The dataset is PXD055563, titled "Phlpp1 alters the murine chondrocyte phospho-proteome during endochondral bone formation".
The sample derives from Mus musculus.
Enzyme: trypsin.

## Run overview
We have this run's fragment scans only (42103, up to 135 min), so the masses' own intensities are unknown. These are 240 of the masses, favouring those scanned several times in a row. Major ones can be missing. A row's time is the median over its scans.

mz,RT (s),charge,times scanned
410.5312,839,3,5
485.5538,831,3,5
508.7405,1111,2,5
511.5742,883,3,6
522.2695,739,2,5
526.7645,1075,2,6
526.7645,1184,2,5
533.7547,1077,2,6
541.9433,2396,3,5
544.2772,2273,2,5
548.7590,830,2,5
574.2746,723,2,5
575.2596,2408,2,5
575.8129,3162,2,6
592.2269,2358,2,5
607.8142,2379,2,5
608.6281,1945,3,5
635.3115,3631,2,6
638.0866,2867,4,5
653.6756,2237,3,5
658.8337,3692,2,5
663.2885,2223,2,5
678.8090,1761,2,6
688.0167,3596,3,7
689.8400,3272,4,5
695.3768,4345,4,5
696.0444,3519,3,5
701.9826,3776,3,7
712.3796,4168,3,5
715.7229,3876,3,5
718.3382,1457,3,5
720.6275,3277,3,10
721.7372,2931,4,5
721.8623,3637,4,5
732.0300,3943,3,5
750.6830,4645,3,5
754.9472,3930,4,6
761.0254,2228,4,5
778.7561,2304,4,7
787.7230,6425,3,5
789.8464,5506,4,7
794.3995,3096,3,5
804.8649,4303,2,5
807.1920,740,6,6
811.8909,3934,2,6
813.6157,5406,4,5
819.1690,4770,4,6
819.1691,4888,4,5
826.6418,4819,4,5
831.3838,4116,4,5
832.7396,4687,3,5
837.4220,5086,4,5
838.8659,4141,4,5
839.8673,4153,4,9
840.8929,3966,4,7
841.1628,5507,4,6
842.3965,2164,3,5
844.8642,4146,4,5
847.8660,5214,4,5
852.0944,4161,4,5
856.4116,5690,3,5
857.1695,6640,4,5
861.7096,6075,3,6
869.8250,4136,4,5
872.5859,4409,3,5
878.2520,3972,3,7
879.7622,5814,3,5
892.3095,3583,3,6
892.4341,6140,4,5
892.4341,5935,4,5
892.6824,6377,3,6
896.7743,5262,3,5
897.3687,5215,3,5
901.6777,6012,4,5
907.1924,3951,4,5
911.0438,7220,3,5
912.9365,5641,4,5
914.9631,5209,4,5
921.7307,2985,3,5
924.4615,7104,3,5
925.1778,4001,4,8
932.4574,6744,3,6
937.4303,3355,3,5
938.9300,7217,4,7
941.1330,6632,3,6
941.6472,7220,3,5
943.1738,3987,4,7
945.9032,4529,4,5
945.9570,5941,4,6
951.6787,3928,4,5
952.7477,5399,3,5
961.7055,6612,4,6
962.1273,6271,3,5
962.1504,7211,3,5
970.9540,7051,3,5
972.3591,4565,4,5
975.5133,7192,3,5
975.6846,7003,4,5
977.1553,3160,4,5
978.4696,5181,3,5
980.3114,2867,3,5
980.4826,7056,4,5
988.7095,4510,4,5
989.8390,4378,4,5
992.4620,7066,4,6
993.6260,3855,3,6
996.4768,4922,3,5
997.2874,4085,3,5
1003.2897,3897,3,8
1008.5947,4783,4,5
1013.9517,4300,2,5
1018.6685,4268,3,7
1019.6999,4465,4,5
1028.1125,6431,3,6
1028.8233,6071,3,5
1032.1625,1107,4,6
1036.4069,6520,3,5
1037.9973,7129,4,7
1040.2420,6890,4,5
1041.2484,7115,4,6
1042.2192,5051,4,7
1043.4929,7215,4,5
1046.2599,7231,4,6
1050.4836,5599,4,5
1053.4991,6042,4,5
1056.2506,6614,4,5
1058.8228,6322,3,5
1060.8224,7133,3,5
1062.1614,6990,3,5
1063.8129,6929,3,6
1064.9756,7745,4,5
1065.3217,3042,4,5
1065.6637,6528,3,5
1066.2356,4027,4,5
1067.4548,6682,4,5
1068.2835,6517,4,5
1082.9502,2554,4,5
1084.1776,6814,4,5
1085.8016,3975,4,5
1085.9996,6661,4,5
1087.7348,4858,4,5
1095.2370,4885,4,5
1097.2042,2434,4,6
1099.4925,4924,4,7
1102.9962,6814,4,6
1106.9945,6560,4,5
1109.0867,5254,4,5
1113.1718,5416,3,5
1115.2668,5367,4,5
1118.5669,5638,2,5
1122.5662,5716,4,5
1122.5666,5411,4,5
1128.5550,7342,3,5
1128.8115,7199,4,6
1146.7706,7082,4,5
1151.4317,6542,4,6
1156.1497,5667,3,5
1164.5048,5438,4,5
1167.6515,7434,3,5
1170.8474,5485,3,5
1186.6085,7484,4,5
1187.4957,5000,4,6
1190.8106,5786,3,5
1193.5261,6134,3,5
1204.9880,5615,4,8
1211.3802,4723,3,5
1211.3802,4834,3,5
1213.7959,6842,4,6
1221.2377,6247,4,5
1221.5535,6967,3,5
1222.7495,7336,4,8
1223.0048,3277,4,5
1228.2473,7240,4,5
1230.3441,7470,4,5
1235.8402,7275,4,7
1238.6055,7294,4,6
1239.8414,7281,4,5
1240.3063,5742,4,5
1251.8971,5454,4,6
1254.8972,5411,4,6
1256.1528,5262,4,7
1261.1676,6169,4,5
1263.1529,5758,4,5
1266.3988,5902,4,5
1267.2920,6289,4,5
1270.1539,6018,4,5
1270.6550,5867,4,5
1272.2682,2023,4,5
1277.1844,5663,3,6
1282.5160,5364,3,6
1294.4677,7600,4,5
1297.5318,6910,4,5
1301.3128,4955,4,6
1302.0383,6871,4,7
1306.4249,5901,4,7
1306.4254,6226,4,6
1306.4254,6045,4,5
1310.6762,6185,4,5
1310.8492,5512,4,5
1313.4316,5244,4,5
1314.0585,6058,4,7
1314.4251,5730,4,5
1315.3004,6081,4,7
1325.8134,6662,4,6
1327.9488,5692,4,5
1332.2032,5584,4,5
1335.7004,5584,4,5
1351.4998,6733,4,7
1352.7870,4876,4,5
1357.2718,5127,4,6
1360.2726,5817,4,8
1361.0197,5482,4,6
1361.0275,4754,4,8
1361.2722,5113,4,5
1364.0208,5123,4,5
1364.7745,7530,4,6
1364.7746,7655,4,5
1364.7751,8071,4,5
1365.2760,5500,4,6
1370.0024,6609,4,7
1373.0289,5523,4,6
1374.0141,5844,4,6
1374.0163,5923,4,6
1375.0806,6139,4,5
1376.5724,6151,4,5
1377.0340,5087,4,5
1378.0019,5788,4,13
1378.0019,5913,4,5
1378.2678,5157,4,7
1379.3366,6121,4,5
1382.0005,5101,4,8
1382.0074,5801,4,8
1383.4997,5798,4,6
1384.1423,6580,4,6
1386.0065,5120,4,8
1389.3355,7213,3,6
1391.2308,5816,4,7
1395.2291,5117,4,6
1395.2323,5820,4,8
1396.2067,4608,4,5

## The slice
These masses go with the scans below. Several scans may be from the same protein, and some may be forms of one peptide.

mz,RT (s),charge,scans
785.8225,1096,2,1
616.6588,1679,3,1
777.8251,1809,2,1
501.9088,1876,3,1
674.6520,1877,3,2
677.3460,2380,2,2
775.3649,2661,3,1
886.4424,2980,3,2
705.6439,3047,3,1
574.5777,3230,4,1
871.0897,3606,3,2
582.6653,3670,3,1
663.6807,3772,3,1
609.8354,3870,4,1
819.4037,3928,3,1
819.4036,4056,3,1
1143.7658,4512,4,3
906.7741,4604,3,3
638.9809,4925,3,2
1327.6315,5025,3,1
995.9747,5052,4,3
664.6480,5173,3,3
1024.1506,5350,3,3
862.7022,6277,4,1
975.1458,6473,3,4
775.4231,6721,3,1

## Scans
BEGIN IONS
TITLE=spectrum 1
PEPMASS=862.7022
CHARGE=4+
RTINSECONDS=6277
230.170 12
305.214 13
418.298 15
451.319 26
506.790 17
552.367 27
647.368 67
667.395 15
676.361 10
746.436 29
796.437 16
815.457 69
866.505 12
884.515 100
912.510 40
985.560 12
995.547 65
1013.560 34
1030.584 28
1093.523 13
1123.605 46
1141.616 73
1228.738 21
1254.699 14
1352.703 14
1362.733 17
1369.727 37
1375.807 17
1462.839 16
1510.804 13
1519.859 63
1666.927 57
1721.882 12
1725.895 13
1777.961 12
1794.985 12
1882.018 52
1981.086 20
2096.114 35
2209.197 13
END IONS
Shortlist:
1) (tmtpro)-LGGDVS(ph)PTQIDVSQFGSFK(tmtpro)EDTK(tmtpro)	secure
From: Microtubule-associated protein 1B (Map1b, P14873)
Peaks accounted for:
  451.319 y(1) +K(tmtpro)
  552.367 y(2) +T
  667.395 y(3) +D
  796.437 y(4) +E
  1228.738 y(5) +K(tmtpro)
  1375.807 y(6) +F
  1462.839 y(7) +S
  1519.859 y(8) +G
  1666.927 y(9) +F
  1794.985 y(10) +Q
  1882.018 y(11) +S
  1981.086 y(12) +V
  2096.114 y(13) +D
  2209.197 y(14) +I
  418.298 b(1) +(tmtpro)-L
  647.368 b(4) +GGD
  746.436 b(5) +V
  1777.961 y(10)-NH3
  815.457 b(6)-H3PO4
  912.510 b(7)-H3PO4
  1013.560 b(8)-H3PO4
  1093.523 b(8)-H2O
  1141.616 b(9)-H3PO4
  1254.699 b(10)-H3PO4
  1369.727 b(11)-H3PO4
  305.214 intact tag

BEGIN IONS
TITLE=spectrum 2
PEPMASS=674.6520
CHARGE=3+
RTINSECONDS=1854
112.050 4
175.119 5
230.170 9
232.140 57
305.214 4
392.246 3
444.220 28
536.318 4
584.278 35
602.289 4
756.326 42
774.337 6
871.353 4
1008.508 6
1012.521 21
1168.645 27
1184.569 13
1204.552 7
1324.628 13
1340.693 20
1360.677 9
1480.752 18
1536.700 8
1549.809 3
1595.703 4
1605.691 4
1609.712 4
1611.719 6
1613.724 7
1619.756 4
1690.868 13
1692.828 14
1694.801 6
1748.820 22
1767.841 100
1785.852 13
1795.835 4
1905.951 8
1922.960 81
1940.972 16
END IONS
Shortlist:
1) (tmtpro)-SGDK(tmtpro)GN(deam)GDAS(ph)PDGR	favoured
From: Krueppel-like factor 6 (Klf6, O08584), if the peptide is right
Peaks accounted for:
  175.119 y(1) +R
  232.140 y(2) +G
  444.220 y(4) +PD
  392.246 b(1) +(tmtpro)-S
  1168.645 b(6)
  1340.693 b(8) +GD
  584.278 y(6)-H3PO4
  756.326 y(8)-H3PO4
  871.353 y(9)-H3PO4
  1360.677 y(11)-H3PO4
  1480.752 b(10)-H3PO4
  1692.828 b(12)-H3PO4
  305.214 intact tag

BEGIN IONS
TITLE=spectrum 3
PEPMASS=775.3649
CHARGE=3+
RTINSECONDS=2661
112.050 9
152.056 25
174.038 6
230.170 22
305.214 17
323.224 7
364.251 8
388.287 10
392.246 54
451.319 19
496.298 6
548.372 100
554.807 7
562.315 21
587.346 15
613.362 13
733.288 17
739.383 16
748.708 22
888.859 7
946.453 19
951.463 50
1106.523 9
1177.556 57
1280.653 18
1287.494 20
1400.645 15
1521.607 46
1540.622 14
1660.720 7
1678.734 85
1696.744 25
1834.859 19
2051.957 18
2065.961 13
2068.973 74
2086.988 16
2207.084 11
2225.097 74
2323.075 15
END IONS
Shortlist:
1) (tmtpro)-SPGGGGNDGDRGS(ph)YDPK(tmtpro)	probable
From: Isoform Alpha of Nectin-2 (Nectin2, P32507-2) (or a close relative)
Peaks accounted for:
  451.319 y(1) +K(tmtpro)
  548.372 y(2) +P
  392.246 b(1) +(tmtpro)-S
  946.453 b(8)
  888.859 b(15)++
  554.807 y(7)-H3PO4++
  1280.653 y(9)-H3PO4
  1834.859 y(16)-H3PO4
  1400.645 b(13)-H3PO4
  1678.734 b(15)-H3PO4
  364.251 a(1)
  305.214 intact tag

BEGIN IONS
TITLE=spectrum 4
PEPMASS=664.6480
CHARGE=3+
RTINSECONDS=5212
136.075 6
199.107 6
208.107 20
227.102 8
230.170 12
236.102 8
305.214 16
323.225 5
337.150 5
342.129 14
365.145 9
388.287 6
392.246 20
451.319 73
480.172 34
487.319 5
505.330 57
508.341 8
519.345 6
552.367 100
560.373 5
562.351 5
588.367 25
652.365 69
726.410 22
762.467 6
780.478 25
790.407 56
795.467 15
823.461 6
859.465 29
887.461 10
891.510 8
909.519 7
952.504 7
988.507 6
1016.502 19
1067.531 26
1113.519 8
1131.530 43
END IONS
Shortlist:
1) (tmtpro)-SLM(ox)S(ph)S(ph)PEDLTK(tmtpro)	secure
From: Microtubule-associated protein 1B (Map1b, P14873)
Peaks accounted for:
  451.319 y(1) +K(tmtpro)
  552.367 y(2) +T
  780.478 y(4) +DL
  909.519 y(5) +E
  392.246 b(1) +(tmtpro)-S
  505.330 b(2) +L
  652.365 b(3) +M(ox)
  762.467 y(4)-H2O
  891.510 y(5)-H2O
  487.319 b(2)-H2O
  588.367 b(3)-CH4SO
  199.107 internal PE-CO
  227.102 internal PE
  342.129 internal PED
  305.214 intact tag

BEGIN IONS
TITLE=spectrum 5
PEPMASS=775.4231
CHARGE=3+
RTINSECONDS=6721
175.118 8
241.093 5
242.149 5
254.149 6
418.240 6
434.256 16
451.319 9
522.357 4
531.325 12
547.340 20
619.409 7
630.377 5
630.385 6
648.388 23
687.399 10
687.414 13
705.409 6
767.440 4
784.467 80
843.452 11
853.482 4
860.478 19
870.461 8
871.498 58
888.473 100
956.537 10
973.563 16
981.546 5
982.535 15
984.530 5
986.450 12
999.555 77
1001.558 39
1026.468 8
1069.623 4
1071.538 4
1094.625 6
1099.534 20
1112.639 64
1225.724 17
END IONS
Shortlist:
1) (tmtpro)-ELTGS(ph)NLLLQSPGVLTAAR	secure
From: Protein EVI2A (Evi2a, P20934)
Peaks accounted for:
  175.118 y(1) +R
  418.240 y(4) +TAA
  531.325 y(5) +L
  687.414 y(7) +GV
  784.467 y(8) +P
  871.498 y(9) +S
  999.555 y(10) +Q
  1112.639 y(11) +L
  1225.724 y(12) +L
  434.256 b(1) +(tmtpro)-E
  547.340 b(2) +L
  648.388 b(3) +T
  705.409 b(4) +G
  986.450 b(6) +S(ph)N
  1099.534 b(7) +L
  767.440 y(8)-NH3
  853.482 y(9)-H2O
  981.546 y(10)-H2O
  982.535 y(10)-NH3
  1094.625 y(11)-H2O
  630.377 b(3)-H2O
  687.399 b(4)-H2O
  888.473 b(6)-H3PO4
  1001.558 b(7)-H3PO4
  1071.538 a(7)
  242.149 internal LQ
  254.149 internal PGV

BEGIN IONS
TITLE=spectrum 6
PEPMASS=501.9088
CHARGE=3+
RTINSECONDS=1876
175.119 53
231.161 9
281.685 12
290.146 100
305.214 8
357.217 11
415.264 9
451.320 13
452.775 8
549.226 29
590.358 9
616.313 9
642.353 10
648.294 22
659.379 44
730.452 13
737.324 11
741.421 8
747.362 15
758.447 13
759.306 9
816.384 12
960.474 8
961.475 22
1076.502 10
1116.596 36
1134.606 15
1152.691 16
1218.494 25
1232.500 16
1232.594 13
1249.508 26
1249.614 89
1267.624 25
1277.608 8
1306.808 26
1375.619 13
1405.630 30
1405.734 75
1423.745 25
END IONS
Shortlist:
1) (tmtpro)-RES(ph)VVSGDDR	secure
From: Microtubule-associated protein 1B (Map1b, P14873)
Peaks accounted for:
  175.119 y(1) +R
  290.146 y(2) +D
  549.226 y(5) +SGD
  648.294 y(6) +V
  747.362 y(7) +V
  231.161 b(1)++ +(tmtpro)-R
  590.358 b(2) +E
  816.384 y(8)-H3PO4
  659.379 b(3)-H3PO4
  758.447 b(4)-H3PO4
  1116.596 b(8)-H3PO4
  616.313 b(9)-H3PO4++
  305.214 intact tag

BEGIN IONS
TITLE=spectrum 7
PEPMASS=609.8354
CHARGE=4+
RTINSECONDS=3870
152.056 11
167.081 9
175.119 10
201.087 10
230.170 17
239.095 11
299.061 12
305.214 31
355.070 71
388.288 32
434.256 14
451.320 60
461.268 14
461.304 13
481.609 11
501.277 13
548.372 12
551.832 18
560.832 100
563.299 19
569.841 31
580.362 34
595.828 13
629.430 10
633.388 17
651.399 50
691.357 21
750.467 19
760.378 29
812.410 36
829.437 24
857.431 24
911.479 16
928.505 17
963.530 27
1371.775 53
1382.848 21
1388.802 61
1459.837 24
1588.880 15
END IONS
Shortlist:
1) (tmtpro)-EEQS(ph)PVK(tmtpro)AEVAEK(tmtpro)	secure
From: Microtubule-associated protein 1B (Map1b, P14873)
Peaks accounted for:
  451.320 y(1) +K(tmtpro)
  580.362 y(2) +E
  651.399 y(3) +A
  750.467 y(4) +V
  1382.848 y(7) +K(tmtpro)AE
  434.256 b(1) +(tmtpro)-E
  563.299 b(2) +E
  691.357 b(3) +Q
  633.388 y(3)-H2O
  928.505 y(11)-H2O++
  760.378 b(4)-H3PO4
  857.431 b(5)-H3PO4
  1388.802 b(7)-H3PO4
  1459.837 b(8)-H3PO4
  1588.880 b(9)-H3PO4
  201.087 internal AE
  629.430 internal PVK(tmtpro)
  305.214 intact tag

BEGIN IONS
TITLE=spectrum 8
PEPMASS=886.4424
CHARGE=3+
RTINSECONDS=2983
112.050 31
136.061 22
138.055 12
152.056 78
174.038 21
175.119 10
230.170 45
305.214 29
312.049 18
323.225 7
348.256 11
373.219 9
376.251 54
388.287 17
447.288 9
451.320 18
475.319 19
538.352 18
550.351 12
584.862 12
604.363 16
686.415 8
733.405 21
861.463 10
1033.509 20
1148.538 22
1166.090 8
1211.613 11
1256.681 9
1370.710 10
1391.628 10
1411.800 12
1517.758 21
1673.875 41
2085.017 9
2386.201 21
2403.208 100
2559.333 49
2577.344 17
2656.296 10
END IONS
Shortlist:
1) (tmtpro)-AVEEQGDDQDS(ph)EK(tmtpro)SK(tmtpro)	secure
From: Heterogeneous nuclear ribonucleoprotein U-like protein 2 (Hnrnpul2, Q00PI9)
Peaks accounted for:
  451.320 y(1) +K(tmtpro)
  538.352 y(2) +S
  550.351 y(4)++ +EK(tmtpro)
  376.251 b(1) +(tmtpro)-A
  475.319 b(2) +V
  604.363 b(3) +E
  733.405 b(4) +E
  861.463 b(5) +Q
  1033.509 b(7) +GD
  1148.538 b(8) +D
  1391.628 b(10) +QD
  584.862 y(5)-H3PO4++
  1411.800 y(7)-H3PO4
  2085.017 y(13)-H3PO4
  348.256 a(1)
  305.214 intact tag

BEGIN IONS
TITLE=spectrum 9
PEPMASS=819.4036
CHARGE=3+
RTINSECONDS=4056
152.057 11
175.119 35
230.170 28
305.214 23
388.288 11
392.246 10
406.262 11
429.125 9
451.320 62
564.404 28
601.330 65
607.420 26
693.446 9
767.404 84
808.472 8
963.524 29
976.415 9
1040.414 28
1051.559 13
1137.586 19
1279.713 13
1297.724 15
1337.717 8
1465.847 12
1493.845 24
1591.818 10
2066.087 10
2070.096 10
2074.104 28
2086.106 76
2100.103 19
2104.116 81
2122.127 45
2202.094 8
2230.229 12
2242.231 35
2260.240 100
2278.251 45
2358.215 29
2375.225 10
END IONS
Shortlist:
1) (tmtpro)-TS(ph)SK(tmtpro)ESSPVPS(ph)PTLDR	uncertain
2) (tmtpro)-TSS(ph)K(tmtpro)ESSPVPS(ph)PTLDR	outside chance
The fragments leave the site open.
From: Spectrin beta chain, non-erythrocytic 1 (Sptbn1, Q62261)
Fragments explained for the leading candidate:
  175.119 y(1) +R
  601.330 y(5)
  406.262 b(1) +(tmtpro)-T
  1591.818 b(9)
  767.404 y(7)-H3PO4
  963.524 y(9)-H3PO4
  1137.586 y(11)-H3PO4
  1297.724 b(7)-H3PO4
  1493.845 b(9)-H3PO4
  305.214 intact tag

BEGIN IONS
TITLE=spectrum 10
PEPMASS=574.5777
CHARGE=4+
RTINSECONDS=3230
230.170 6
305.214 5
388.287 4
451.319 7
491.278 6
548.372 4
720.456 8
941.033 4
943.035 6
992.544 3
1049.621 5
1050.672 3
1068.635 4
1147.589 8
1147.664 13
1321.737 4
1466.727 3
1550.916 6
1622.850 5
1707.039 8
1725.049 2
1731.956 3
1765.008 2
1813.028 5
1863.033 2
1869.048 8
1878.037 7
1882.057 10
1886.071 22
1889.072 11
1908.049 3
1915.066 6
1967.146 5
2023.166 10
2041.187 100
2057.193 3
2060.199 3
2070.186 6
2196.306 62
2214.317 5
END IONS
Shortlist:
1) (tmtpro)-ADSRES(ph)LK(tmtpro)PATK(tmtpro)	outside chance
2) (tmtpro)-ADS(ph)RESLK(tmtpro)PATK(tmtpro)	outside chance
The fragments leave the site open.
From: Microtubule-associated protein 1B (Map1b, P14873), if the peptide is right
Fragments explained for the leading candidate:
  451.319 y(1) +K(tmtpro)
  720.456 y(4) +PAT
  491.278 b(2) +(tmtpro)-AD
  1707.039 y(10)-H3PO4
  305.214 intact tag

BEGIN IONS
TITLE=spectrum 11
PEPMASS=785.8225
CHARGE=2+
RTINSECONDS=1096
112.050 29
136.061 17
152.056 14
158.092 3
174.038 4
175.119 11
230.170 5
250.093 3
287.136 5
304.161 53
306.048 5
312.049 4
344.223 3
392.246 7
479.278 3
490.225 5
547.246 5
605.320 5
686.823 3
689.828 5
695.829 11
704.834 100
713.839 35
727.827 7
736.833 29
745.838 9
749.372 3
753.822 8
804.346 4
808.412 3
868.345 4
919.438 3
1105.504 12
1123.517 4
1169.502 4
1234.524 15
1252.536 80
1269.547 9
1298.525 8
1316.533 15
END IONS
Shortlist:
1) (tmtpro)-SSGS(ph)GSSM(ox)ADER	probable
From: GRB2-associated-binding protein 1 (Gab1, Q9QYY0)
Peaks accounted for:
  175.119 y(1) +R
  304.161 y(2) +E
  490.225 y(4) +AD
  868.345 y(8)
  392.246 b(1) +(tmtpro)-S
  479.278 b(2) +S
  158.092 y(1)-NH3
  287.136 y(2)-NH3
  804.346 y(8)-CH4SO
  605.320 b(4)-H3PO4
  749.372 b(6)-H3PO4
  1169.502 b(10)-H3PO4
  736.833 p-H3PO4++
  753.822 p-CH4SO++

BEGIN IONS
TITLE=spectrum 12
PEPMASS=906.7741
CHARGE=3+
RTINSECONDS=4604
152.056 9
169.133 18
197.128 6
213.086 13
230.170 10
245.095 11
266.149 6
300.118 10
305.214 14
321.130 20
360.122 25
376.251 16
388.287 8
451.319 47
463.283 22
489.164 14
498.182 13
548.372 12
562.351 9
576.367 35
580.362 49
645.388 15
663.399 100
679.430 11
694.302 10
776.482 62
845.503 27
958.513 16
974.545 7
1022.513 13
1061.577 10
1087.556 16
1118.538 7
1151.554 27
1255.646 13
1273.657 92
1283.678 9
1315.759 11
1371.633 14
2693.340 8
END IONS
Shortlist:
1) (tmtpro)-ASLSPM(ox)DEPVPDSES(ph)PVEK(tmtpro)	probable
From: Microtubule-associated protein 1B (Map1b, P14873)
Peaks accounted for:
  451.319 y(1) +K(tmtpro)
  580.362 y(2) +E
  679.430 y(3) +V
  776.482 y(4) +P
  1371.633 y(9)
  376.251 b(1) +(tmtpro)-A
  463.283 b(2) +S
  576.367 b(3) +L
  663.399 b(4) +S
  1022.513 b(7) +PM(ox)D
  1151.554 b(8) +E
  562.351 y(2)-H2O
  845.503 y(5)-H3PO4
  974.545 y(6)-H3PO4
  1061.577 y(7)-H3PO4
  1273.657 y(9)-H3PO4
  645.388 b(4)-H2O
  958.513 b(7)-CH4SO
  1087.556 b(8)-CH4SO
  1283.678 b(10)-CH4SO
  548.372 a(3)
  169.133 internal PV-CO
  197.128 internal PV
  213.086 internal PD
  245.095 internal PM(ox)
  300.118 internal PDS
  360.122 internal PM(ox)D
  489.164 internal PM(ox)DE
  305.214 intact tag

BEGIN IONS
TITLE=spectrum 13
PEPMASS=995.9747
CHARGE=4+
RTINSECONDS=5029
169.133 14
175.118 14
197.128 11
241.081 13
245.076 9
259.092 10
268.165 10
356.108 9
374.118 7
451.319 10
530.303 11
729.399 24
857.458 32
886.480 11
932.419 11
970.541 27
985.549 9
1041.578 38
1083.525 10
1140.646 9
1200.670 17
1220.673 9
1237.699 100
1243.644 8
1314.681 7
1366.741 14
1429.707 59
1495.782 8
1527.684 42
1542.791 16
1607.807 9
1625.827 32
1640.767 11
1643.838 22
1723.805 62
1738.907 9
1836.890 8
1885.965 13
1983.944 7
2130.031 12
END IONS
Shortlist:
1) (tmtpro)-RGNNS(ph)AVGSNADLTIEEDEEEEPVALQQAQQVR	probable
From: Caveolae-associated protein 2 (Cavin2, Q63918)
Peaks accounted for:
  175.118 y(1) +R
  530.303 y(4) +QQV
  729.399 y(6) +QA
  857.458 y(7) +Q
  970.541 y(8) +L
  1041.578 y(9) +A
  1140.646 y(10) +V
  1237.699 y(11) +P
  1366.741 y(12) +E
  1495.782 y(13) +E
  1083.525 b(7)
  1527.684 b(12)
  1640.767 b(13) +L
  1983.944 b(16) +TIE
  1220.673 y(11)-NH3
  1607.807 y(14)-NH3
  886.480 b(6)-H3PO4
  985.549 b(7)-H3PO4
  1243.644 b(10)-H3PO4
  1314.681 b(11)-H3PO4
  1429.707 b(12)-H3PO4
  1542.791 b(13)-H3PO4
  1643.838 b(14)-H3PO4
  1723.805 b(14)-H2O
  1836.890 b(15)-H2O
  1885.965 b(16)-H3PO4
  2130.031 b(18)-H3PO4
  169.133 internal PV-CO
  197.128 internal PV
  241.081 internal EE-H2O
  245.076 internal ED
  259.092 internal EE
  268.165 internal PVA
  356.108 internal EED-H2O
  374.118 internal EED

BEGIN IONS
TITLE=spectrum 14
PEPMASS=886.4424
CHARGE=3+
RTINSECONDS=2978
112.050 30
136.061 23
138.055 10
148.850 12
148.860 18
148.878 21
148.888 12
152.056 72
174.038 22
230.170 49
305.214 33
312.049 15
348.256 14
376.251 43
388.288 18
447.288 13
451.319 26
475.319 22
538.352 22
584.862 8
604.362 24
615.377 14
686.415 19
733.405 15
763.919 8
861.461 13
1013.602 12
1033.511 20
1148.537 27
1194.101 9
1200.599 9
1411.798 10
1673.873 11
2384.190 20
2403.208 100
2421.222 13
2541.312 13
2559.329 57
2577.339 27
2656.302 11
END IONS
Same precursor as scan 8 and at about the same time. Recurring here: scan 8's b(2), b(3), b(4), b(5), b(7), b(8), y(1) and y(2).
Shortlist:
1) (tmtpro)-AVEEQGDDQDS(ph)EK(tmtpro)SK(tmtpro)	secure
From: Heterogeneous nuclear ribonucleoprotein U-like protein 2 (Hnrnpul2, Q00PI9)
Peaks accounted for:
  451.319 y(1) +K(tmtpro)
  538.352 y(2) +S
  376.251 b(1) +(tmtpro)-A
  475.319 b(2) +V
  604.362 b(3) +E
  733.405 b(4) +E
  861.461 b(5) +Q
  1033.511 b(7) +GD
  1148.537 b(8) +D
  584.862 y(5)-H3PO4++
  1411.798 y(7)-H3PO4
  763.919 y(8)-H3PO4++
  348.256 a(1)
  305.214 intact tag

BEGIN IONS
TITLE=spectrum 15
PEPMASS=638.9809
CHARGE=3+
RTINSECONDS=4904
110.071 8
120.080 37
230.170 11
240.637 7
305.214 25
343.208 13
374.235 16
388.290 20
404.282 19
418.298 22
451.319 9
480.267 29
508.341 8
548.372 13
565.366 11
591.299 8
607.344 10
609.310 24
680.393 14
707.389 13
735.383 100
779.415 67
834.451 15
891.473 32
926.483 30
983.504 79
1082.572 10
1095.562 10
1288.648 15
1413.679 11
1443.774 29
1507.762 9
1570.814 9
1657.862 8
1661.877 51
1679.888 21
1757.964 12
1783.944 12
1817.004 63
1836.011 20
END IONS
Shortlist:
1) (tmtpro)-VSDEVGFGLEHVS(ph)R	secure
From: Phosphofurin acidic cluster sorting protein 1 (Pacs1, Q8K212)
Peaks accounted for:
  404.282 b(1) +(tmtpro)-V
  735.383 b(4) +SDE
  834.451 b(5) +V
  891.473 b(6) +G
  1095.562 b(8) +FG
  343.208 y(3)-H3PO4
  480.267 y(4)-H3PO4
  240.637 y(4)-H3PO4++
  609.310 y(5)-H3PO4
  779.415 y(7)-H3PO4
  926.483 y(8)-H3PO4
  983.504 y(9)-H3PO4
  1082.572 y(10)-H3PO4
  1413.679 y(13)-H3PO4
  707.389 a(4)
  110.071 immonium H
  120.080 immonium F
  305.214 intact tag

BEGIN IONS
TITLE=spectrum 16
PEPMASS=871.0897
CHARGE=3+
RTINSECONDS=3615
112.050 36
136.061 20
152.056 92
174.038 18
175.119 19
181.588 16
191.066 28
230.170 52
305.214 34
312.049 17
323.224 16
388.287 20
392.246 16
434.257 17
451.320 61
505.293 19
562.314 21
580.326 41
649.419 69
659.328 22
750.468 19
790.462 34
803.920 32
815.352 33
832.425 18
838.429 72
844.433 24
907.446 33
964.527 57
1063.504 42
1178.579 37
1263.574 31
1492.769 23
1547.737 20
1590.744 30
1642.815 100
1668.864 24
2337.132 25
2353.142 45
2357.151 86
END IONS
Shortlist:
1) (tmtpro)-EAWTDGRQS(ph)TESETPTK(tmtpro)	probable
2) (tmtpro)-EAWTDGRQSTES(ph)ETPTK(tmtpro)	outside chance
The fragments leave the site open.
From: GRB2-associated-binding protein 1 (Gab1, Q9QYY0)
Fragments explained for the leading candidate:
  451.320 y(1) +K(tmtpro)
  649.419 y(3) +PT
  750.468 y(4) +T
  434.257 b(1) +(tmtpro)-E
  505.293 b(2) +A
  907.446 b(5) +WTD
  803.920 y(12)-H3PO4++
  659.328 b(9)-H3PO4++
  1547.737 b(11)-H3PO4
  838.429 p-H3PO4+++
  305.214 intact tag

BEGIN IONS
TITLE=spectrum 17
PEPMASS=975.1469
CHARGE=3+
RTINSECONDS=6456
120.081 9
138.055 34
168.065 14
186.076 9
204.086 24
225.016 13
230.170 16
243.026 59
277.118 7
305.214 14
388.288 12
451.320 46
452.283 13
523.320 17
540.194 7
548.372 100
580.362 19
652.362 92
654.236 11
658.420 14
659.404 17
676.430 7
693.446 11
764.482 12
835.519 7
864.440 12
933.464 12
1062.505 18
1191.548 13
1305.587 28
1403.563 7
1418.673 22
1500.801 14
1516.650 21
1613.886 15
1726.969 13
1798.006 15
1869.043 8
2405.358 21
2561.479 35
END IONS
Shortlist:
1) (tmtpro)-FAEPDS(ph)EENILFEENVQPK(tmtpro)	secure
From: Son of sevenless homolog 1 (Sos1, Q62245)
Peaks accounted for:
  451.320 y(1) +K(tmtpro)
  548.372 y(2) +P
  676.430 y(3) +Q
  452.283 b(1) +(tmtpro)-F
  523.320 b(2) +A
  652.362 b(3) +E
  864.440 b(5) +PD
  1403.563 b(9)
  1516.650 b(10) +I
  658.420 y(3)-H2O
  659.404 y(3)-NH3
  933.464 b(6)-H3PO4
  1062.505 b(7)-H3PO4
  1191.548 b(8)-H3PO4
  1305.587 b(9)-H3PO4
  1418.673 b(10)-H3PO4
  277.118 internal FE
  120.081 immonium F
  305.214 intact tag

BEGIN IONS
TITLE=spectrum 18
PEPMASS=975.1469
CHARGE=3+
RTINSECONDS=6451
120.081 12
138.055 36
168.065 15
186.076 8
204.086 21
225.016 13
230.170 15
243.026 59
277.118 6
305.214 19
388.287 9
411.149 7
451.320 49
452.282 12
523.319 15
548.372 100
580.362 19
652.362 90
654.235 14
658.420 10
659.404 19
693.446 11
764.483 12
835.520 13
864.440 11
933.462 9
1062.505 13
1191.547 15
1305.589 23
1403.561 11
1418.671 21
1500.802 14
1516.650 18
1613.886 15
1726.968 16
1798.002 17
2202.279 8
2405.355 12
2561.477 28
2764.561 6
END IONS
Same precursor as scan 17 and at about the same time. Shared peaks include that scan's b(1), b(2), b(3), b(5), b(9), b(10), y(1) and y(2).
Shortlist:
1) (tmtpro)-FAEPDS(ph)EENILFEENVQPK(tmtpro)	secure
From: Son of sevenless homolog 1 (Sos1, Q62245)
Peaks accounted for:
  451.320 y(1) +K(tmtpro)
  548.372 y(2) +P
  452.282 b(1) +(tmtpro)-F
  523.319 b(2) +A
  652.362 b(3) +E
  864.440 b(5) +PD
  1403.561 b(9)
  1516.650 b(10) +I
  658.420 y(3)-H2O
  659.404 y(3)-NH3
  933.462 b(6)-H3PO4
  1062.505 b(7)-H3PO4
  1191.547 b(8)-H3PO4
  1305.589 b(9)-H3PO4
  1418.671 b(10)-H3PO4
  277.118 internal FE
  120.081 immonium F
  305.214 intact tag

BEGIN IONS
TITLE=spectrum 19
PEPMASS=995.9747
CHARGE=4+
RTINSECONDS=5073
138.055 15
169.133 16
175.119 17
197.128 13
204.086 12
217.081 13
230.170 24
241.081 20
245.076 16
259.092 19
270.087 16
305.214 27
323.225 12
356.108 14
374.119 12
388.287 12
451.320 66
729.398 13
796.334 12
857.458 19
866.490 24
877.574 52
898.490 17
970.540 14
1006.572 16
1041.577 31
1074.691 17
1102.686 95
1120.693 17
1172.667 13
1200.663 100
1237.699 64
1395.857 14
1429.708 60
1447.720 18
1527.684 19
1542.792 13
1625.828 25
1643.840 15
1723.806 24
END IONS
The same precursor as scan 13. A modification may sit on another residue here, which would move the fragments between the two sites. Shared peaks include scan 13's b(12), y(1), y(6), y(7), y(8), y(9) and y(11).
Shortlist:
1) (tmtpro)-RGNNSAVGS(ph)NADLTIEEDEEEEPVALQQAQQVR	uncertain
2) (tmtpro)-RGNNS(ph)AVGSNADLTIEEDEEEEPVALQQAQQVR	outside chance
The fragments leave the site open.
From: Caveolae-associated protein 2 (Cavin2, Q63918)
Fragments explained for the leading candidate:
  175.119 y(1) +R
  729.398 y(6)
  857.458 y(7) +Q
  970.540 y(8) +L
  1041.577 y(9) +A
  1237.699 y(11) +PV
  1527.684 b(12)
  1429.708 b(12)-H3PO4
  1542.792 b(13)-H3PO4
  1643.840 b(14)-H3PO4
  1723.806 b(14)-H2O
  356.108 internal EED-H2O
  374.119 internal EED
  305.214 intact tag

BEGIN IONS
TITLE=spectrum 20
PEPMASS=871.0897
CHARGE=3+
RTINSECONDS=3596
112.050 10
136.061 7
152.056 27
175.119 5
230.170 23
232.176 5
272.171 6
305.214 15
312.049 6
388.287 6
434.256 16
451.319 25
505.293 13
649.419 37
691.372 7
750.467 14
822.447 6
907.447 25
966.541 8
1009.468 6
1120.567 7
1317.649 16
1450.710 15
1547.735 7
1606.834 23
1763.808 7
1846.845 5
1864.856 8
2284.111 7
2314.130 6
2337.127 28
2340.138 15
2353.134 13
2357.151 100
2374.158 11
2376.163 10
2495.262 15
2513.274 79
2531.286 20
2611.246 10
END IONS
Same precursor as scan 16 and at about the same time. The peaks in common include scan 16's b(1), b(2), b(5), y(1), y(3) and y(4).
Shortlist:
1) (tmtpro)-EAWTDGRQS(ph)TESETPTK(tmtpro)	favoured
2) (tmtpro)-EAWTDGRQST(ph)ESETPTK(tmtpro)	outside chance
The fragments leave the site open.
From: GRB2-associated-binding protein 1 (Gab1, Q9QYY0)
Fragments explained for the leading candidate:
  451.319 y(1) +K(tmtpro)
  649.419 y(3) +PT
  750.467 y(4) +T
  966.541 y(6) +SE
  434.256 b(1) +(tmtpro)-E
  505.293 b(2) +A
  691.372 b(3) +W
  907.447 b(5) +TD
  1120.567 b(7) +GR
  1606.834 y(12)-H3PO4
  1317.649 b(9)-H3PO4
  1547.735 b(11)-H3PO4
  1763.808 b(13)-H3PO4
  1864.856 b(14)-H3PO4
  2611.246 p
  305.214 intact tag

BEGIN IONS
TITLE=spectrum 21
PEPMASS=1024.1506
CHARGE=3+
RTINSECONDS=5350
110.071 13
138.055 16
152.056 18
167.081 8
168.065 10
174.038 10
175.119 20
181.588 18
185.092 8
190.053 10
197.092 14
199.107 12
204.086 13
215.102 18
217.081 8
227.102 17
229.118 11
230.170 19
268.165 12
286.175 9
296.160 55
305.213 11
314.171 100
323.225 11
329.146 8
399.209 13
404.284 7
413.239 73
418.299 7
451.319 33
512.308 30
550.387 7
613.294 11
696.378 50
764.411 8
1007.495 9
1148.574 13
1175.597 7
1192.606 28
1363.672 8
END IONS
Shortlist:
1) (ac)-ATVVVEATEPEPSGSIGNPAASTS(ph)PSLSHR	uncertain
2) (ac)-ATVVVEATEPEPSGSIGNPAAS(ph)TSPSLSHR	outside chance
3) (ac)-ATVVVEATEPEPSGSIGNPAAST(ph)SPSLSHR	outside chance
The fragments leave the site open.
From: Microtubule-associated protein 1B (Map1b, P14873)
Fragments explained for the leading candidate:
  175.119 y(1) +R
  399.209 y(3) +SH
  696.378 y(6) +PSL
  215.102 b(2) +(ac)-AT
  314.171 b(3) +V
  413.239 b(4) +V
  512.308 b(5) +V
  1192.606 y(12)-H3PO4
  1363.672 y(14)-H3PO4
  197.092 b(2)-H2O
  296.160 b(3)-H2O
  286.175 a(3)
  167.081 internal PS-H2O
  185.092 internal PS
  199.107 internal EP-CO
  227.102 internal EP
  229.118 internal VE
  329.146 internal PSGS
  110.071 immonium H

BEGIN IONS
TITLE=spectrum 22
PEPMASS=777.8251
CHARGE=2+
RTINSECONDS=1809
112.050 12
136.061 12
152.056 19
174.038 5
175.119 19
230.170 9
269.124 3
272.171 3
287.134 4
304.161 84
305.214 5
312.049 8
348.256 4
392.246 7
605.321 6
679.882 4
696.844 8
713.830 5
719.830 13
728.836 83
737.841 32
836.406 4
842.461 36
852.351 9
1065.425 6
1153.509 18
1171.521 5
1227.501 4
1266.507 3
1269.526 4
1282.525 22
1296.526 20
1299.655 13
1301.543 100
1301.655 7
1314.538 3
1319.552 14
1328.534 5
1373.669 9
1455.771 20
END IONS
Relative to scan 11, the neutral mass is about 15.99 Da lighter. Shared peaks include scan 11's b(1), y(1) and y(2). Shifted by that mass: scan 11's y(8) to 852.351.
Shortlist:
1) (tmtpro)-SSGS(ph)GSSMADER	favoured
2) (tmtpro)-SS(ph)GSGSSMADER	outside chance
The fragments leave the site open.
From: GRB2-associated-binding protein 1 (Gab1, Q9QYY0)
Fragments explained for the leading candidate:
  175.119 y(1) +R
  304.161 y(2) +E
  852.351 y(8)
  392.246 b(1) +(tmtpro)-S
  1065.425 b(8)
  287.134 y(2)-NH3
  605.321 b(4)-H3PO4
  836.406 b(7)-H3PO4
  1153.509 b(10)-H3PO4
  728.836 p-H3PO4++
  305.214 intact tag

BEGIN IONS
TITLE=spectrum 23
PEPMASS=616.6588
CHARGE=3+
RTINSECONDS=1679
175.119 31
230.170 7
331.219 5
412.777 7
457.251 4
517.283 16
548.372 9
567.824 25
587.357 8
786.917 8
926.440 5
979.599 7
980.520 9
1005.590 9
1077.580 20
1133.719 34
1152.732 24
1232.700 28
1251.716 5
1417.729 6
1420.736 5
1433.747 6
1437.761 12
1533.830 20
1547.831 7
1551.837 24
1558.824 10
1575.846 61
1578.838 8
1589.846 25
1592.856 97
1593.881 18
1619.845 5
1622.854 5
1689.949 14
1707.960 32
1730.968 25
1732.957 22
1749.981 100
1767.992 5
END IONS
Shortlist:
1) (tmtpro)-SK(tmtpro)PAGS(ph)DGERR	probable
From: Heterogeneous nuclear ribonucleoprotein U-like protein 2 (Hnrnpul2, Q00PI9)
Peaks accounted for:
  175.119 y(1) +R
  331.219 y(2) +R
  517.283 y(4) +GE
  412.777 b(2)++ +(tmtpro)-SK(tmtpro)
  926.440 y(9)-H3PO4
  1575.846 b(10)-H3PO4

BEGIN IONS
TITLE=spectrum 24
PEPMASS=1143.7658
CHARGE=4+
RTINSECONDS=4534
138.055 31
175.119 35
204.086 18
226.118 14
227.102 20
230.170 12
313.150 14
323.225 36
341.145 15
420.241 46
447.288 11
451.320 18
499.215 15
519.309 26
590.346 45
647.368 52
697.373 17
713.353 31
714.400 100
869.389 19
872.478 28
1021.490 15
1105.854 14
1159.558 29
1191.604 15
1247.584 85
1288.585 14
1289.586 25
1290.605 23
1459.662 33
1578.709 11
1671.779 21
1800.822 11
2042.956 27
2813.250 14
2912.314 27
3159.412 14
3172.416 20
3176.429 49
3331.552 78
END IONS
Shortlist:
1) (tmtpro)-DLNYC(cam)FSGMSDHRYGDGGSTFQSTTGHC(cam)VHMRGLPYR at M+1	uncertain
From: Heterogeneous nuclear ribonucleoprotein H (Hnrnph1, O35737), if the peptide is right
Peaks accounted for:
  175.119 y(1) +R
  713.353 y(11)++
  420.241 b(1) +(tmtpro)-D
  647.368 b(3) +LN

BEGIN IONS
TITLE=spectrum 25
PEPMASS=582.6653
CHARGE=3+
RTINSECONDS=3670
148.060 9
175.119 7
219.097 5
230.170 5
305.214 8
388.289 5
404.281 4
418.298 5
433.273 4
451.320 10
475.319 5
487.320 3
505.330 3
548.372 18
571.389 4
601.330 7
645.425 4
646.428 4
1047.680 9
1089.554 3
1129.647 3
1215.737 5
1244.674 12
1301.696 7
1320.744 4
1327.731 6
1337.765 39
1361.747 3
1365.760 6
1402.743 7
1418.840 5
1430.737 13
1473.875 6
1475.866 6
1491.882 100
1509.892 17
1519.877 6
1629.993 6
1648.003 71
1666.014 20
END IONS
Shortlist:
1) (tmtpro)-QLS(ph)K(tmtpro)PLSER	probable
From: Phosphofurin acidic cluster sorting protein 1 (Pacs1, Q8K212)
Peaks accounted for:
  175.119 y(1) +R
  601.330 y(5)
  433.273 b(1) +(tmtpro)-Q
  1215.737 y(8)-H3PO4
  1047.680 b(4)-H3PO4
  1337.765 b(6)-H2O
  1473.875 b(8)-H3PO4
  305.214 intact tag

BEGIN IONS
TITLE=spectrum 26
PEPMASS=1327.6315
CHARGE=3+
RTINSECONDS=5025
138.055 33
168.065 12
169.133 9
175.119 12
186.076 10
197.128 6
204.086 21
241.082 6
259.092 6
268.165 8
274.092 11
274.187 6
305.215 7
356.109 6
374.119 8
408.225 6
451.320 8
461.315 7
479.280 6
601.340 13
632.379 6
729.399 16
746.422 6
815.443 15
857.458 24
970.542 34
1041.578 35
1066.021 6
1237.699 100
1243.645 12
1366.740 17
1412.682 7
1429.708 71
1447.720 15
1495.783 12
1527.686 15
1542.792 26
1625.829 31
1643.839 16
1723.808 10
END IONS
Same neutral mass as scan 13, at another charge and at about the same time. Recurring here: that scan's y(1), y(6), y(7), y(8), y(9), y(11), y(12) and y(13).
Shortlist:
1) (tmtpro)-RGNNS(ph)AVGSNADLTIEEDEEEEPVALQQAQQVR	probable
From: Caveolae-associated protein 2 (Cavin2, Q63918)
Peaks accounted for:
  175.119 y(1) +R
  274.187 y(2) +V
  601.340 y(5) +AQQ
  729.399 y(6) +Q
  857.458 y(7) +Q
  970.542 y(8) +L
  1041.578 y(9) +A
  1237.699 y(11) +PV
  1366.740 y(12) +E
  1495.783 y(13) +E
  461.315 b(1) +(tmtpro)-R
  632.379 b(3) +GN
  746.422 b(4) +N
  1527.686 b(12)
  815.443 b(5)-H3PO4
  408.225 b(5)-H3PO4++
  1243.645 b(10)-H3PO4
  1429.708 b(12)-H3PO4
  1542.792 b(13)-H3PO4
  1643.839 b(14)-H3PO4
  1723.808 b(14)-H2O
  169.133 internal PV-CO
  197.128 internal PV
  241.082 internal EE-H2O
  259.092 internal EE
  268.165 internal PVA
  356.109 internal EED-H2O
  374.119 internal EED
  305.215 intact tag

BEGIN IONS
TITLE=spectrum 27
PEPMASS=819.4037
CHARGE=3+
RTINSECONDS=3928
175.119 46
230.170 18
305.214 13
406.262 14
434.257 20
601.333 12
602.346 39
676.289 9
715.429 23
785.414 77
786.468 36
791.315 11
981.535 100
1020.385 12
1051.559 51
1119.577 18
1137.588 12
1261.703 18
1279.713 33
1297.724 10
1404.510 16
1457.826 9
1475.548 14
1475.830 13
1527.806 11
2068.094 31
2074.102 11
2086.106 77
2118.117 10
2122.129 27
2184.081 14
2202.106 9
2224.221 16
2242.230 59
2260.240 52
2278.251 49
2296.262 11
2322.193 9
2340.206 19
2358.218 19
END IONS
Shortlist:
1) (tmtpro)-TS(ph)SK(tmtpro)ESS(ph)PVPSPTLDR	uncertain
2) (tmtpro)-TSS(ph)K(tmtpro)ESS(ph)PVPSPTLDR	outside chance
3) (tmtpro)-TS(ph)SK(tmtpro)ES(ph)SPVPSPTLDR	outside chance
The fragments leave the site open.
From: Spectrin beta chain, non-erythrocytic 1 (Sptbn1, Q62261)
Fragments explained for the leading candidate:
  175.119 y(1) +R
  601.333 y(5)
  785.414 y(7) +PS
  981.535 y(9) +PV
  406.262 b(1) +(tmtpro)-T
  1137.588 y(11)-H3PO4
  305.214 intact tag

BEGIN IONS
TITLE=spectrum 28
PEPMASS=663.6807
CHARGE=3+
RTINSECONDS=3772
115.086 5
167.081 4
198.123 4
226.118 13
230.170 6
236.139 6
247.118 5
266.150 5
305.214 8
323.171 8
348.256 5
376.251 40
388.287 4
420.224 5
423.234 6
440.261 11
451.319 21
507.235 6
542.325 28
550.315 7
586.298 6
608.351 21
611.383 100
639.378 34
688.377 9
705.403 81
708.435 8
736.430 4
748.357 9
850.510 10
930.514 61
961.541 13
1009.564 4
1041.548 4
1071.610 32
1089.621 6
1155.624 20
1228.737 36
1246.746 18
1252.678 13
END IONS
Shortlist:
1) (tmtpro)-APS(ph)PPPQPQPPAPPAR	secure
From: Pleckstrin homology domain-containing family G member 2 (Plekhg2, Q6KAU7)
Peaks accounted for:
  440.261 y(4)
  608.351 y(6) +PA
  705.403 y(7) +P
  930.514 y(9) +PQ
  1155.624 y(11) +PQ
  1252.678 y(12) +P
  376.251 b(1) +(tmtpro)-A
  423.234 y(4)-NH3
  688.377 y(7)-NH3
  1041.548 y(10)-NH3
  542.325 b(3)-H3PO4
  639.378 b(4)-H3PO4
  736.430 b(5)-H3PO4
  961.541 b(7)-H3PO4
  348.256 a(1)
  198.123 internal PQ-CO
  226.118 internal PQ
  266.150 internal PPA
  323.171 internal PPQ
  420.224 internal PPPQ
  305.214 intact tag

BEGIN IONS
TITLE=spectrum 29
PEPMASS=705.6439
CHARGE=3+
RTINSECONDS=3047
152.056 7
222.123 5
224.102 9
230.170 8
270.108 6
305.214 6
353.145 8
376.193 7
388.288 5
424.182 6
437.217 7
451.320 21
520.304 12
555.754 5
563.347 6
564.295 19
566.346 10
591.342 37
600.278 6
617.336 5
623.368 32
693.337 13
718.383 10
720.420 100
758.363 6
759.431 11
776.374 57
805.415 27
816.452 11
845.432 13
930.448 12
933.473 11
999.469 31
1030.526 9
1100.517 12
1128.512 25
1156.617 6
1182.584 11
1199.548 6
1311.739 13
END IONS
Shortlist:
1) (tmtpro)-SGDET(ph)PGS(ph)EAPGDK(tmtpro)	secure
From: Heterogeneous nuclear ribonucleoprotein U-like protein 2 (Hnrnpul2, Q00PI9)
Peaks accounted for:
  451.320 y(1) +K(tmtpro)
  566.346 y(2) +D
  623.368 y(3) +G
  720.420 y(4) +P
  564.295 b(3) +(tmtpro)-SGD
  693.337 b(4) +E
  776.374 b(5)-H3PO4
  930.448 b(7)-H3PO4
  270.108 internal PGD
  305.214 intact tag

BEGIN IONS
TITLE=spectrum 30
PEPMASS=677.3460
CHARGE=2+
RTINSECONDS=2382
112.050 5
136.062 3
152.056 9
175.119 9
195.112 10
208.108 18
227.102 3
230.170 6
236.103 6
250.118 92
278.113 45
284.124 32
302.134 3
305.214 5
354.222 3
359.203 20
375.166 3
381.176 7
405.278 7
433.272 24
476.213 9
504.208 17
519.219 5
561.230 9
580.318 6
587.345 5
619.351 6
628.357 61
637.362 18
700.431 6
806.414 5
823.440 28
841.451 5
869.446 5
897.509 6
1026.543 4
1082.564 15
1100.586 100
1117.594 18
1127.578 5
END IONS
Shortlist:
1) (tmtpro)-QPGIQS(ph)PSR	secure
From: Microtubule-associated protein 1B (Map1b, P14873)
Peaks accounted for:
  175.119 y(1) +R
  359.203 y(3) +PS
  433.272 b(1) +(tmtpro)-Q
  587.345 b(3) +PG
  700.431 b(4) +I
  823.440 y(8)-H3PO4
  897.509 b(6)-H3PO4
  405.278 a(1)
  628.357 p-H3PO4++
  305.214 intact tag

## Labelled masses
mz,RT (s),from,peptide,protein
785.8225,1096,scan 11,(tmtpro)-SSGS(ph)GSSM(ox)ADER,Gab1
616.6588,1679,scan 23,(tmtpro)-SK(tmtpro)PAGS(ph)DGERR,Hnrnpul2
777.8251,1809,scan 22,(tmtpro)-SSGS(ph)GSSMADER (site uncertain),Gab1
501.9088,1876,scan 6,(tmtpro)-RES(ph)VVSGDDR,Map1b
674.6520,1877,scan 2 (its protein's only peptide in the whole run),(tmtpro)-SGDK(tmtpro)GN(deam)GDAS(ph)PDGR (uncertain),"Klf6, if the peptide is right (rests on one peptide)"
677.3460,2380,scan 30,(tmtpro)-QPGIQS(ph)PSR,Map1b
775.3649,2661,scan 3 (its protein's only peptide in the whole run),(tmtpro)-SPGGGGNDGDRGS(ph)YDPK(tmtpro),Nectin2 (or a close relative) (rests on one peptide)
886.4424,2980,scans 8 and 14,(tmtpro)-AVEEQGDDQDS(ph)EK(tmtpro)SK(tmtpro),Hnrnpul2
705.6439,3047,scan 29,(tmtpro)-SGDET(ph)PGS(ph)EAPGDK(tmtpro),Hnrnpul2
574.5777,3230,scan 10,(tmtpro)-ADSRES(ph)LK(tmtpro)PATK(tmtpro) (only a guess),"Map1b, if the peptide is right"
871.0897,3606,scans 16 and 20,(tmtpro)-EAWTDGRQS(ph)TESETPTK(tmtpro) (site uncertain),Gab1
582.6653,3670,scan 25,(tmtpro)-QLS(ph)K(tmtpro)PLSER,Pacs1
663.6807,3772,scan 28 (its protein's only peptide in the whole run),(tmtpro)-APS(ph)PPPQPQPPAPPAR,Plekhg2 (rests on one peptide)
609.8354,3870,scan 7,(tmtpro)-EEQS(ph)PVK(tmtpro)AEVAEK(tmtpro),Map1b
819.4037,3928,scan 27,(tmtpro)-TS(ph)SK(tmtpro)ESS(ph)PVPSPTLDR (site uncertain),Sptbn1
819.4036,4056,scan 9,(tmtpro)-TS(ph)SK(tmtpro)ESSPVPS(ph)PTLDR (site uncertain),Sptbn1
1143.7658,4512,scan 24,(tmtpro)-DLNYC(cam)FSGMSDHRYGDGGSTFQSTTGHC(cam)VHMRGLPYR at M+1 (uncertain),"Hnrnph1, if the peptide is right"
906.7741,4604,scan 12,(tmtpro)-ASLSPM(ox)DEPVPDSES(ph)PVEK(tmtpro),Map1b
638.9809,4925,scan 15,(tmtpro)-VSDEVGFGLEHVS(ph)R,Pacs1
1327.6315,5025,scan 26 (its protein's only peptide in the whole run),(tmtpro)-RGNNS(ph)AVGSNADLTIEEDEEEEPVALQQAQQVR,Cavin2 (rests on one peptide)
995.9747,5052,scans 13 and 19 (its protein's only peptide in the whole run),(tmtpro)-RGNNS(ph)AVGSNADLTIEEDEEEEPVALQQAQQVR,Cavin2 (rests on one peptide)
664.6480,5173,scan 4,(tmtpro)-SLM(ox)S(ph)S(ph)PEDLTK(tmtpro),Map1b
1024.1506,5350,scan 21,(ac)-ATVVVEATEPEPSGSIGNPAASTS(ph)PSLSHR (site uncertain),Map1b
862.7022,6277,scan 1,(tmtpro)-LGGDVS(ph)PTQIDVSQFGSFK(tmtpro)EDTK(tmtpro),Map1b
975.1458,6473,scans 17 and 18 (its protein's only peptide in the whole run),(tmtpro)-FAEPDS(ph)EENILFEENVQPK(tmtpro),Sos1 (rests on one peptide)
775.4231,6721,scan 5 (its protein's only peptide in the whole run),(tmtpro)-ELTGS(ph)NLLLQSPGVLTAAR,Evi2a (rests on one peptide)

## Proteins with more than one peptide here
- Scans 1, 4, 6, 7, 12, 21 and 30: 7 peptides of Microtubule-associated protein 1B (Map1b, P14873). These scans cover residues 2-31, 611-623, 825-835, 987-996, 1068-1076, 1370-1388 and 1492-1514 of its 2464 residues. Scan 10 may belong here too.
- Scans 8, 14, 23 and 29: 3 peptides of Heterogeneous nuclear ribonucleoprotein U-like protein 2 (Hnrnpul2, Q00PI9). These scans cover residues 159-196 of its 745 residues.
- Scans 11, 16, 20 and 22: 2 peptides of GRB2-associated-binding protein 1 (Gab1, Q9QYY0). These scans cover residues 646-657 and 676-692 of its 695 residues.
- Scans 15 and 25: 2 peptides of Phosphofurin acidic cluster sorting protein 1 (Pacs1, Q8K212). These scans cover residues 341-354 and 515-523 of its 961 residues.